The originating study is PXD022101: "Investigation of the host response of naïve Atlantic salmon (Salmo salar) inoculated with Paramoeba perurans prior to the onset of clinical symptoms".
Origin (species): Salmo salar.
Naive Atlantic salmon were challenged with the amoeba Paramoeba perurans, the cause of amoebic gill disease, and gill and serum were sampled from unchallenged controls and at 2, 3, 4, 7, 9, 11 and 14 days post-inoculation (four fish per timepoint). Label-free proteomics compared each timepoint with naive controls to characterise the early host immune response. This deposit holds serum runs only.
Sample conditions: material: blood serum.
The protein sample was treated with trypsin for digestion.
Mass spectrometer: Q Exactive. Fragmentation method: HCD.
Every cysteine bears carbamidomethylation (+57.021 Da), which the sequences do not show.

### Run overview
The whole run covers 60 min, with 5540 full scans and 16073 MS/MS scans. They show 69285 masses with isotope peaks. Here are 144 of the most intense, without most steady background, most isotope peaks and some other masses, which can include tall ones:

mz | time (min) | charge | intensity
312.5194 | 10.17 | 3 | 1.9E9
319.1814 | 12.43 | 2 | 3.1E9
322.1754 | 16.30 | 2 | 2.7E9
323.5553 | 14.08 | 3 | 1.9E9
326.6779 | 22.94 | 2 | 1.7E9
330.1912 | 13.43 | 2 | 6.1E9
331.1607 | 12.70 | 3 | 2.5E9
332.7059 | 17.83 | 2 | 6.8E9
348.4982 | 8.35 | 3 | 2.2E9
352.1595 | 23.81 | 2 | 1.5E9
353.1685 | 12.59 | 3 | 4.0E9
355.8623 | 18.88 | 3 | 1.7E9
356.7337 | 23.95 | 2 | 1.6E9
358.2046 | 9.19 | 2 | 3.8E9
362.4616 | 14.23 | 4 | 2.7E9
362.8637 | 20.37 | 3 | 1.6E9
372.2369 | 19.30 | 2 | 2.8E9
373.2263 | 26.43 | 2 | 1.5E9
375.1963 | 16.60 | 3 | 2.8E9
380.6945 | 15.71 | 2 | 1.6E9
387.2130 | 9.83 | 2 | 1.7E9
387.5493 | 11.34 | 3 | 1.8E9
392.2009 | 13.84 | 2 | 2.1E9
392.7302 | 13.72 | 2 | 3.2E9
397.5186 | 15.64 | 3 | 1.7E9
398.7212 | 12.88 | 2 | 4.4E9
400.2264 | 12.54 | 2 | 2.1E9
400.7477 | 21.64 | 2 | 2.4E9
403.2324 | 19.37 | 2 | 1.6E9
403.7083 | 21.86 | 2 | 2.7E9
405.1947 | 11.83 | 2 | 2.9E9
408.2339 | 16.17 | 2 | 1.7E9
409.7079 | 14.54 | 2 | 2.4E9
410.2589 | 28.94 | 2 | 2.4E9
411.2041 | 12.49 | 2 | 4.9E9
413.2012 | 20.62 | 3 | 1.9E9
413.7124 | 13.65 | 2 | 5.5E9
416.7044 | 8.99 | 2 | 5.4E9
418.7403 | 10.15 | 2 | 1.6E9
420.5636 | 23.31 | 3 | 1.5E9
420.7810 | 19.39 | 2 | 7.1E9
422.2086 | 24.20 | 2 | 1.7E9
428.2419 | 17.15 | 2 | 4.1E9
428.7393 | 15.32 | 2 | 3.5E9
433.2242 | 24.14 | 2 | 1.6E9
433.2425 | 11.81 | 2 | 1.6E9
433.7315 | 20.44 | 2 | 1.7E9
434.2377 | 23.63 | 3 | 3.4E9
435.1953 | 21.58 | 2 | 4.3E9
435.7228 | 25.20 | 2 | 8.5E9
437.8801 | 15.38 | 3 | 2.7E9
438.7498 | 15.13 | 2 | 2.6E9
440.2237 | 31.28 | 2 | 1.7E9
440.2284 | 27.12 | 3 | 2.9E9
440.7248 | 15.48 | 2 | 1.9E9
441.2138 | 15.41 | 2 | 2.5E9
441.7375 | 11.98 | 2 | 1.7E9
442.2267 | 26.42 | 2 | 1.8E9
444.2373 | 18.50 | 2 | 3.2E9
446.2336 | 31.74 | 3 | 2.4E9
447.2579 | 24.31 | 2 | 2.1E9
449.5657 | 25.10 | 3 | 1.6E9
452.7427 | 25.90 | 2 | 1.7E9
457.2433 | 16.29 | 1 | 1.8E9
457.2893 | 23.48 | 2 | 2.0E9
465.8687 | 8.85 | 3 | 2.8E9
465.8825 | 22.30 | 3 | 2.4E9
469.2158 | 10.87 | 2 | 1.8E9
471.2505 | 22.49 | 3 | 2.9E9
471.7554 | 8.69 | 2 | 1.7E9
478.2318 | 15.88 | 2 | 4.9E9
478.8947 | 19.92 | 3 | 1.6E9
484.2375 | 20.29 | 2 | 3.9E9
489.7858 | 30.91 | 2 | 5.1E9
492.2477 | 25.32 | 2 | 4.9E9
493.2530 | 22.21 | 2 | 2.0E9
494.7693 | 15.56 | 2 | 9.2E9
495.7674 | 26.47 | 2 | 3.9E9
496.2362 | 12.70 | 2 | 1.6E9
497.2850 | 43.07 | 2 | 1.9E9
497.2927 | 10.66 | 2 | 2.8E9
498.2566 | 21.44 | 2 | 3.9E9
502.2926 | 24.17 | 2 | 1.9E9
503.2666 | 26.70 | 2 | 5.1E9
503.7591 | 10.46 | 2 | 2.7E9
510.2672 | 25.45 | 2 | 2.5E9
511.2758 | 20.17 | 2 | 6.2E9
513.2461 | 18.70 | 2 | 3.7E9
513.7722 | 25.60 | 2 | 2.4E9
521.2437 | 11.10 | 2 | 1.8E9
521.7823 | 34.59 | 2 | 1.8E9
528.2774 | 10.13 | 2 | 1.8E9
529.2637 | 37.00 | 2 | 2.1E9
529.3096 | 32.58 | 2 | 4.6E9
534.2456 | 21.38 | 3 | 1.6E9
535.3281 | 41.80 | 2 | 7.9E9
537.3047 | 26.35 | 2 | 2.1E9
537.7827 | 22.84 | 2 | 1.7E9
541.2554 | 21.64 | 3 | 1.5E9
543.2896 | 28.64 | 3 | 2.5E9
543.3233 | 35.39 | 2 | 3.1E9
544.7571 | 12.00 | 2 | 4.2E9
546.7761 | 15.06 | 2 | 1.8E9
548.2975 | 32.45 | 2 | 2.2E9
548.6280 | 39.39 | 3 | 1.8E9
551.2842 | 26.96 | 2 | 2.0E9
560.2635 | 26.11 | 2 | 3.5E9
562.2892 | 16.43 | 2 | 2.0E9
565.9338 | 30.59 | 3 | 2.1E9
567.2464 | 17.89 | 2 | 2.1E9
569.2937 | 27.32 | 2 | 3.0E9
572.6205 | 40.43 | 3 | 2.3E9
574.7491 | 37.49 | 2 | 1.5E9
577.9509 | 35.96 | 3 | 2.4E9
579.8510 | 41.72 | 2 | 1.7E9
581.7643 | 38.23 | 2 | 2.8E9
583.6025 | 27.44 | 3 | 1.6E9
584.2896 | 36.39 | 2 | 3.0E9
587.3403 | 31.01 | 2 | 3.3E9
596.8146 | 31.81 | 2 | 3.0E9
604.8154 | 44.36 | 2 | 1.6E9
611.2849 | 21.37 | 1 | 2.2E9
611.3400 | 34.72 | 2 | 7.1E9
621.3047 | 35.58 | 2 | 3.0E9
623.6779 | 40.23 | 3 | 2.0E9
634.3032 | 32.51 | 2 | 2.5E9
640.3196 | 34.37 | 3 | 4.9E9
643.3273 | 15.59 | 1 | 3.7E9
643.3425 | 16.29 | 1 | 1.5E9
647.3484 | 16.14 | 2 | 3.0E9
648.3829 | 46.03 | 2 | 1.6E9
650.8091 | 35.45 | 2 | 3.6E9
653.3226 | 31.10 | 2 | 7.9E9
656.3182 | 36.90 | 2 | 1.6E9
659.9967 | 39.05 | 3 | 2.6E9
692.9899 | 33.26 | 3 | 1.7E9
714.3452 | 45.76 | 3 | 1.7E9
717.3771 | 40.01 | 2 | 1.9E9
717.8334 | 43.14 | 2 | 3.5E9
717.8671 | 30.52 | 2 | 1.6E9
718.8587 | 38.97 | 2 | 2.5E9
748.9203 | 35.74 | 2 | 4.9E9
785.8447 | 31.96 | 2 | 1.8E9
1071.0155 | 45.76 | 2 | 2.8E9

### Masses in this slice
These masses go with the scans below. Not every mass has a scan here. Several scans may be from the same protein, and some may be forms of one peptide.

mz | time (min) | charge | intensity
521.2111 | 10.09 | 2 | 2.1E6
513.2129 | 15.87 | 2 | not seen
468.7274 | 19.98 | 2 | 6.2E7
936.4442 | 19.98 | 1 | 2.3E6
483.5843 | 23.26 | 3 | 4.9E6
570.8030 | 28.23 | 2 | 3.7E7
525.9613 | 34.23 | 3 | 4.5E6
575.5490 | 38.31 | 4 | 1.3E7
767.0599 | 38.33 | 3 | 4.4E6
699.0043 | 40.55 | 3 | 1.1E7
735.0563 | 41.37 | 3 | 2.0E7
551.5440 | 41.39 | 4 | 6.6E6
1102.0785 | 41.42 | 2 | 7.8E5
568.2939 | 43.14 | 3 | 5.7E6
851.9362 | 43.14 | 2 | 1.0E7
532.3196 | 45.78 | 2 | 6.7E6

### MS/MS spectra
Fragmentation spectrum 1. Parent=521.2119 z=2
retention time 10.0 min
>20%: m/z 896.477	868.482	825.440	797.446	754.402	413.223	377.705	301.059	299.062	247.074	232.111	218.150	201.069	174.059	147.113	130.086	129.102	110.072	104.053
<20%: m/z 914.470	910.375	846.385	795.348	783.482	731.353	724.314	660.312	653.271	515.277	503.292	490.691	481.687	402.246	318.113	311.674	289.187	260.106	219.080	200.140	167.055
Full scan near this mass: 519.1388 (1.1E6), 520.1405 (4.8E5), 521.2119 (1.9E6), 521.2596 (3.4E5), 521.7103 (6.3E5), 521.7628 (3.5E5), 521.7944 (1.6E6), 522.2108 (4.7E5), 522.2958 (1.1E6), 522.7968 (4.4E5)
Possible sequences:
1. MDAAM(ox)NNMK | 55%
2. MDAAMNNM(ox)K | 45%
From: Apolipoprotein B-100 (LOC106571178, A0A1S3M854)
Peaks accounted for, assuming the first: y_1 at 147.113, y_5 at 653.271, y_6 at 724.314, y_7 at 795.348, y_8 at 910.375, b_2 at 247.074, b_3 at 318.113, y_1-H2O at 129.102, y_1-NH3 at 130.086, y_6-CH4SO at 660.312, y_7-CH4SO at 731.353, a_2 at 219.080, imm M at 104.053

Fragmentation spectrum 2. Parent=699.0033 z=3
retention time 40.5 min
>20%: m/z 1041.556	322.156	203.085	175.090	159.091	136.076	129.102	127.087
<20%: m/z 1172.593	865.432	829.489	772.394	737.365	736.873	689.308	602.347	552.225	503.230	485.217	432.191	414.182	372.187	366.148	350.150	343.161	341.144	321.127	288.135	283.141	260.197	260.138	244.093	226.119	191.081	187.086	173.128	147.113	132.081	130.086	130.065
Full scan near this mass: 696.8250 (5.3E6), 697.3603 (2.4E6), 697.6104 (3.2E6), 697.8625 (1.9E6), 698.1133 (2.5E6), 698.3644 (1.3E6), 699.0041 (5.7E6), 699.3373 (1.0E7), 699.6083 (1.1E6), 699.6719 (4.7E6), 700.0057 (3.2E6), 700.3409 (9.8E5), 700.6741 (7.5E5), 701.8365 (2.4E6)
Possible sequences:
1. AMYWAGDKMPDQVNEVLK | 99%
From: Apolipoprotein B-100 (LOC106571178, A0A1S3M854)
Peaks accounted for: y_1 at 147.113, y_2 at 260.197, y_5 at 602.347, y_9 at 1041.556, y_10 at 1172.593, y_13²⁺ at 736.873, y_14²⁺ at 772.394, y_15²⁺ at 865.432, b_2 at 203.085, b_3 at 366.148, b_4 at 552.225, y_1-H2O at 129.102, y_1-NH3 at 130.086, a_2 at 175.090, internal-DQ at 244.093, internal-YW-CO at 322.156, internal-PDQ at 341.144, internal-DQV at 343.161, internal-YW at 350.150, internal-AGDK at 372.187, internal-GDKM at 432.191, imm Y at 136.076, imm W at 159.091

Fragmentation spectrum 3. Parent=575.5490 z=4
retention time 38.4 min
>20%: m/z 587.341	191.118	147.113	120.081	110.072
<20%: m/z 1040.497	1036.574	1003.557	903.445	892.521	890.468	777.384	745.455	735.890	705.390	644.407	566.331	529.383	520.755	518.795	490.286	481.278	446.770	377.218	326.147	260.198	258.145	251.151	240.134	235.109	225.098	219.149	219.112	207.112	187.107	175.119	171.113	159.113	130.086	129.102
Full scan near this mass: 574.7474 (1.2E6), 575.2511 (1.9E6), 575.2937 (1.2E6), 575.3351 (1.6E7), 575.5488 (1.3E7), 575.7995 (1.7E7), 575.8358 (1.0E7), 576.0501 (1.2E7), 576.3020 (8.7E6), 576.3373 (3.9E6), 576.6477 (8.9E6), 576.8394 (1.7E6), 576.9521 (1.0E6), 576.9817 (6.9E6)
Possible sequences:
1. AFVTSHIYNIIHSNDPETIK | 90%
From: Apolipoprotein B-100 (LOC106571178, A0A1S3M854)
Peaks accounted for: y_1 at 147.113, y_2 at 260.198, y_4 at 490.286, y_5 at 587.341, y_8 at 903.445, y_9 at 1040.497, y_9²⁺ at 520.755, b_2 at 219.112, y_1-H2O at 129.102, y_1-NH3 at 130.086, a_2 at 191.118, internal-SH at 225.098, internal-HI at 251.151, internal-TSH at 326.147, imm H at 110.072, imm F at 120.081

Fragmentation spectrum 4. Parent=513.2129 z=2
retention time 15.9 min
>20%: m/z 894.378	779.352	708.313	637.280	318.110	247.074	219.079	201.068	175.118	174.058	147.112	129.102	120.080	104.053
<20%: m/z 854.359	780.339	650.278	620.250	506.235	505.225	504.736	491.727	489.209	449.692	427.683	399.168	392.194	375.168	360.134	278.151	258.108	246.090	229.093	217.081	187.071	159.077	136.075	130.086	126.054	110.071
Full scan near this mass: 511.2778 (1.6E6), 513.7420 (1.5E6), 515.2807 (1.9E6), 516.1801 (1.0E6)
Possible sequences:
1. MDAAMNNMK | 99%
From: Apolipoprotein B-100 (LOC106571178, A0A1S3M854)
Peaks accounted for: y_1 at 147.112, y_2 at 278.151, y_3 at 392.194, y_4 at 506.235, y_5 at 637.280, y_6 at 708.313, y_7 at 779.352, y_8 at 894.378, b_2 at 247.074, b_3 at 318.110, y_1-H2O at 129.102, y_1-NH3 at 130.086, y_3-NH3 at 375.168, y_4-NH3 at 489.209, y_5-NH3 at 620.250, a_2 at 219.079, internal-DA-CO at 159.077, internal-DA at 187.071, internal-NN at 229.093, internal-MN at 246.090, internal-DAA at 258.108, internal-MNN at 360.134, imm M at 104.053

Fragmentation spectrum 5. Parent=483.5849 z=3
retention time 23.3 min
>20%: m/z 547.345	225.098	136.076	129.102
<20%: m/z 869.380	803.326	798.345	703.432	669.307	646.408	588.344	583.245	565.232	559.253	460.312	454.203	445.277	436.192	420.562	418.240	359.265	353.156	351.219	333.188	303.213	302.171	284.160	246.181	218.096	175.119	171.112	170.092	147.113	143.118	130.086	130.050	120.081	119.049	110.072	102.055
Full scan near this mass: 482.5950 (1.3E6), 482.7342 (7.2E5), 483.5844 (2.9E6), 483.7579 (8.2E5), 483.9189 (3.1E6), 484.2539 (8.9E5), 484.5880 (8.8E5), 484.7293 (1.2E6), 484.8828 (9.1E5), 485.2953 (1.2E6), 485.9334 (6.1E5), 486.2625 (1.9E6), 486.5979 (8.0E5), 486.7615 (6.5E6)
Possible sequences:
1. SHQTEYGVSTLVK | 99%
From: Apolipoprotein B-100 (LOC106571178, A0A1S3M854)
Peaks accounted for: y_1 at 147.113, y_2 at 246.181, y_3 at 359.265, y_4 at 460.312, y_5 at 547.345, y_6 at 646.408, y_7 at 703.432, b_2 at 225.098, b_3 at 353.156, b_4 at 454.203, b_5 at 583.245, b_7 at 803.326, y_1-H2O at 129.102, y_1-NH3 at 130.086, b_4-H2O at 436.192, b_5-H2O at 565.232, internal-STL-H2O at 284.160, internal-STL at 302.171, imm E at 102.055, imm H at 110.072, imm Y at 136.076

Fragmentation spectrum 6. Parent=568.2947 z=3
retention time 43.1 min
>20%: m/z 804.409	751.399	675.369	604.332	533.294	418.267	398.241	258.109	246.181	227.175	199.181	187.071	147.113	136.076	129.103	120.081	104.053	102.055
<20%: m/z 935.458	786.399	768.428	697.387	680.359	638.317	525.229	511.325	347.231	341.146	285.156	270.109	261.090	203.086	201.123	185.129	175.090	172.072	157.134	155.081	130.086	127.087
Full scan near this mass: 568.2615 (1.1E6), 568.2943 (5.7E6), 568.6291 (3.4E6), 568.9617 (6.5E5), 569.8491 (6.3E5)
Possible sequences:
1. IIGNIGEAMEAADATVK | 99%
From: Apolipoprotein B-100 (LOC106571178, A0A1S3M854)
Peaks accounted for: y_1 at 147.113, y_2 at 246.181, y_3 at 347.231, y_4 at 418.267, y_5 at 533.294, y_6 at 604.332, y_7 at 675.369, y_8 at 804.409, y_9 at 935.458, b_2 at 227.175, b_4 at 398.241, b_5 at 511.325, b_7 at 697.387, b_8 at 768.428, y_1-H2O at 129.103, y_1-NH3 at 130.086, y_4-NH3²⁺ at 201.123, y_8-H2O at 786.399, b_7-NH3 at 680.359, b_8-NH3 at 751.399, a_2 at 199.181, internal-GN at 172.072, internal-AM-CO at 175.090, internal-GE at 187.071, internal-AM at 203.086, internal-GEA at 258.109, internal-ME at 261.090, internal-IGN at 285.156, imm E at 102.055, imm M at 104.053

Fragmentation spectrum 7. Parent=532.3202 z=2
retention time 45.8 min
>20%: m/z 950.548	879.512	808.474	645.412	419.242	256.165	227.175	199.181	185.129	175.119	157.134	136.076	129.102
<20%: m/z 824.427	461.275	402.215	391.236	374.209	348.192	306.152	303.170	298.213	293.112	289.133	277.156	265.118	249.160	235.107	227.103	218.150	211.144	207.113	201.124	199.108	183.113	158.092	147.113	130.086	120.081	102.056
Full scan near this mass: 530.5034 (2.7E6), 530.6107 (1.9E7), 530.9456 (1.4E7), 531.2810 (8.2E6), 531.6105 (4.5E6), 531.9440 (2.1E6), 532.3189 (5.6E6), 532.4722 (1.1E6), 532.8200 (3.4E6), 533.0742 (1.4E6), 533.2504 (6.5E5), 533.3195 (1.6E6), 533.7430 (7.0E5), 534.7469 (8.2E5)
Possible sequences:
1. LAAYLILMR | 99%
From: Apolipoprotein B-100 (LOC106571178, A0A1S3M854)
Peaks accounted for: y_1 at 175.119, y_3 at 419.242, y_5 at 645.412, y_6 at 808.474, y_7 at 879.512, y_8 at 950.548, b_2 at 185.129, b_3 at 256.165, y_1-NH3 at 158.092, y_2-NH3 at 289.133, y_3-NH3 at 402.215, a_2 at 157.134, internal-LI-CO at 199.181, internal-AY-CO at 207.113, internal-LI at 227.175, internal-AY at 235.107, internal-YL-CO at 249.160, internal-YL at 277.156, internal-AYL at 348.192, internal-AYLI at 461.275, imm Y at 136.076

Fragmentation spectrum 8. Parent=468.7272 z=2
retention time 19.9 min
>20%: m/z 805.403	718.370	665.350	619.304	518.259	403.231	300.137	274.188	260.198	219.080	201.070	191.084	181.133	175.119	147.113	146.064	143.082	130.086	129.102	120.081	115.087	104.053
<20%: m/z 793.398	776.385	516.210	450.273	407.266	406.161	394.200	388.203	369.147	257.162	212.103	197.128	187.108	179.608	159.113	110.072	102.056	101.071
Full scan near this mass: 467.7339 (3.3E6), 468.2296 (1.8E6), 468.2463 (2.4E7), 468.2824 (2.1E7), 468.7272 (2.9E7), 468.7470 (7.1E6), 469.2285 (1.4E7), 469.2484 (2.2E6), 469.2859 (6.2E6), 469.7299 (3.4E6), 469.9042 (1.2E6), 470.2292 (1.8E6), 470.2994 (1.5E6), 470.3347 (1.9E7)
Possible sequences:
1. MSVTDEVR | 99%
From: Apolipoprotein B-100 (LOC106571178, A0A1S3M854)
Peaks accounted for: y_1 at 175.119, y_2 at 274.188, y_3 at 403.231, y_4 at 518.259, y_5 at 619.304, y_6 at 718.370, y_7 at 805.403, b_2 at 219.080, y_2-NH3 at 257.162, y_7-H2O²⁺ at 394.200, b_2-H2O at 201.070, b_3-H2O at 300.137, b_5-H2O at 516.210, a_2 at 191.084, internal-SV-CO at 159.113, internal-SV at 187.108, imm E at 102.056, imm M at 104.053

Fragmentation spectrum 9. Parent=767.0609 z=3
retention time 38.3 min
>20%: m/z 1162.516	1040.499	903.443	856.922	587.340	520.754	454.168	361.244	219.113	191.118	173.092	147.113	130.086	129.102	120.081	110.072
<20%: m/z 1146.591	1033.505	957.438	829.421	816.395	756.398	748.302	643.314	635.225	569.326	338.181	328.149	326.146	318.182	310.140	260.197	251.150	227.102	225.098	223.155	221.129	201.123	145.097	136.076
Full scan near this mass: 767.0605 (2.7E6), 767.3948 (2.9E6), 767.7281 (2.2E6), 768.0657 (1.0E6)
The same neutral mass as scan 3, in a different charge state and at about the same time. Shared peaks include scan 3's b_2, y_1, y_2, y_5, y_8, y_9 and y_9²⁺.
Possible sequences:
1. AFVTSHIYNIIHSNDPETIK | 99%
From: Apolipoprotein B-100 (LOC106571178, A0A1S3M854)
Peaks accounted for: y_1 at 147.113, y_2 at 260.197, y_3 at 361.244, y_5 at 587.340, y_8 at 903.443, y_9 at 1040.499, y_9²⁺ at 520.754, b_2 at 219.113, b_3 at 318.182, b_6 at 643.314, b_7 at 756.398, b_9 at 1033.505, b_10 at 1146.591, b_15²⁺ at 856.922, y_1-H2O at 129.102, y_1-NH3 at 130.086, y_5-H2O at 569.326, a_2 at 191.118, internal-VT at 201.123, internal-HI-CO at 223.155, internal-SH at 225.098, internal-PE at 227.102, internal-HI at 251.150, internal-PET-H2O at 310.140, internal-TSH at 326.146, internal-PET at 328.149, internal-SHI at 338.181, internal-HSND at 454.168, imm H at 110.072, imm F at 120.081, imm Y at 136.076

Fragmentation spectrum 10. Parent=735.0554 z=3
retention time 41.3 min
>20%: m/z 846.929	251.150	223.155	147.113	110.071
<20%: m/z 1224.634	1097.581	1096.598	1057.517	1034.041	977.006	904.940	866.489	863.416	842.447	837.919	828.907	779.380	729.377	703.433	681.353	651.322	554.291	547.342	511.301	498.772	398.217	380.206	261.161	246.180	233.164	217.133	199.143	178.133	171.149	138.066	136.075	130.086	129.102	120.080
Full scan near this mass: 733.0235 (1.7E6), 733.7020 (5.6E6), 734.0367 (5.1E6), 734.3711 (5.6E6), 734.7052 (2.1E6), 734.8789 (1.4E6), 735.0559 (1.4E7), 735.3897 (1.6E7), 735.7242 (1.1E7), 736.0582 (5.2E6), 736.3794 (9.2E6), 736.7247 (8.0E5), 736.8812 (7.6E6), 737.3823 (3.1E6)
Relative to scan 5, this peptide measures about 754.41 Da heavier. Recurring here: that scan's y_1, y_2, y_5 and y_7.
Possible sequences:
1. HIFLPFSHQTEYGVSTLVK | 99%
From: Apolipoprotein B-100 (LOC106571178, A0A1S3M854)
Peaks accounted for: y_1 at 147.113, y_2 at 246.180, y_5 at 547.342, y_7 at 703.433, y_8 at 866.489, y_10 at 1096.598, y_11 at 1224.634, y_12²⁺ at 681.353, y_15²⁺ at 846.929, y_17²⁺ at 977.006, b_2 at 251.150, b_3 at 398.217, b_4 at 511.301, b_7 at 842.447, b_9²⁺ at 554.291, b_13²⁺ at 779.380, b_14²⁺ at 828.907, y_1-H2O at 129.102, y_1-NH3 at 130.086, y_15-H2O²⁺ at 837.919, b_3-H2O at 380.206, b_15-H2O²⁺ at 863.416, a_2 at 223.155, p-NH3³⁺ at 729.377, internal-IF-CO at 233.164, internal-IF at 261.161, imm H at 110.071, imm F at 120.080, imm Y at 136.075

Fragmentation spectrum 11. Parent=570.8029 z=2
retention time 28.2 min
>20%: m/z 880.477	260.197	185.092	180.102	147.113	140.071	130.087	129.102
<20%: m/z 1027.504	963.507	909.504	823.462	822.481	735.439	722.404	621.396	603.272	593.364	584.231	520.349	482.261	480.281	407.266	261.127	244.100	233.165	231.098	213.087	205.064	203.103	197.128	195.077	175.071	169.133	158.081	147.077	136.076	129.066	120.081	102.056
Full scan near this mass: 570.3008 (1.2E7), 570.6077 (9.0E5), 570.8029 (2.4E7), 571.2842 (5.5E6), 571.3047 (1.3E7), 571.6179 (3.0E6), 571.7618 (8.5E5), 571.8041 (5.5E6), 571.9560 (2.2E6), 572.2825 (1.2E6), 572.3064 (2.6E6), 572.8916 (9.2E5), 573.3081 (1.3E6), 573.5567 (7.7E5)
Possible sequences:
1. IM(ox)GTELGYIK | 99%
From: Apolipoprotein B-100 (LOC106571178, A0A1S3M854)
Peaks accounted for: y_1 at 147.113, y_2 at 260.197, y_4 at 480.281, y_5 at 593.364, y_6 at 722.404, y_7 at 823.462, y_8 at 880.477, y_9 at 1027.504, b_2 at 261.127, y_1-H2O at 129.102, y_1-NH3 at 130.087, b_2-CH4SO at 197.128, imm E at 102.056, imm Y at 136.076

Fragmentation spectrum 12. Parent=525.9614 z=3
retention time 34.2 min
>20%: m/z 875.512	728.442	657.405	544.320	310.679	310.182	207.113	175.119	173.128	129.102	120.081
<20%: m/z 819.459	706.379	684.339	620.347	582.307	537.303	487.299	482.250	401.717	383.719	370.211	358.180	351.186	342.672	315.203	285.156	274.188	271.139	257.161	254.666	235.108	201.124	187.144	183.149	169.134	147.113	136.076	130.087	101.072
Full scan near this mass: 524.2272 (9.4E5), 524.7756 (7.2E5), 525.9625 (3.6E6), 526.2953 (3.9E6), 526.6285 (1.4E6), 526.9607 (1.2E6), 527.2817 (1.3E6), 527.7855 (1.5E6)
Possible sequences:
1. QSKPIM(ox)FALGNVVR | 99%
From: Apolipoprotein B-100 (LOC106571178, A0A1S3M854)
Peaks accounted for: y_1 at 175.119, y_2 at 274.188, y_4 at 487.299, y_5 at 544.320, y_6 at 657.405, y_7 at 728.442, y_8 at 875.512, b_6²⁺ at 351.186, y_2-NH3 at 257.161, b_5-NH3 at 537.303, b_6-NH3 at 684.339, b_6-NH3²⁺ at 342.672, a_1 at 101.072, internal-GNV at 271.139, internal-LGN at 285.156, internal-PIM(ox) at 358.180, internal-GNVV at 370.211, imm F at 120.081

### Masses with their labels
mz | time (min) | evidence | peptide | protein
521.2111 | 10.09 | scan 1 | MDAAM(ox)NNMK (site uncertain) | Apolipoprotein B-100 (A0A1S3M854)
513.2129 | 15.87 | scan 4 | MDAAMNNMK | Apolipoprotein B-100 (A0A1S3M854)
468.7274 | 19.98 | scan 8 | MSVTDEVR | Apolipoprotein B-100 (A0A1S3M854)
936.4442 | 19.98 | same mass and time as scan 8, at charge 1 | MSVTDEVR | Apolipoprotein B-100 (A0A1S3M854)
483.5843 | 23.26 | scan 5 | SHQTEYGVSTLVK | Apolipoprotein B-100 (A0A1S3M854)
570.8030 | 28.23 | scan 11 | IM(ox)GTELGYIK | Apolipoprotein B-100 (A0A1S3M854)
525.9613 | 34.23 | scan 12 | QSKPIM(ox)FALGNVVR | Apolipoprotein B-100 (A0A1S3M854)
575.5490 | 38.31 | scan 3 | AFVTSHIYNIIHSNDPETIK | Apolipoprotein B-100 (A0A1S3M854)
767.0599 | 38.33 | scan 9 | AFVTSHIYNIIHSNDPETIK | Apolipoprotein B-100 (A0A1S3M854)
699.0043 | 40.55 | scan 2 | AMYWAGDKMPDQVNEVLK | Apolipoprotein B-100 (A0A1S3M854)
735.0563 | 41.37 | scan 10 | HIFLPFSHQTEYGVSTLVK | Apolipoprotein B-100 (A0A1S3M854)
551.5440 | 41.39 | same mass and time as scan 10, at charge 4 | HIFLPFSHQTEYGVSTLVK | Apolipoprotein B-100 (A0A1S3M854)
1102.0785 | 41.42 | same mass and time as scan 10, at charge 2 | HIFLPFSHQTEYGVSTLVK | Apolipoprotein B-100 (A0A1S3M854)
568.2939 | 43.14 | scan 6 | IIGNIGEAMEAADATVK | Apolipoprotein B-100 (A0A1S3M854)
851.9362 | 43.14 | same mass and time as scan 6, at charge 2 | IIGNIGEAMEAADATVK | Apolipoprotein B-100 (A0A1S3M854)
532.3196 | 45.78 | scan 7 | LAAYLILMR | Apolipoprotein B-100 (A0A1S3M854)

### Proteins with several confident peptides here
- Scans 1, 2, 3, 4, 5, 6, 7, 8, 9, 10, 11 and 12: 10 peptides of Apolipoprotein B-100 (LOC106571178, A0A1S3M854). These scans cover residues 254-272, 427-440, 481-497, 524-531, 549-557, 591-610, 640-648, 713-730 and 776-785 of its 3313 residues.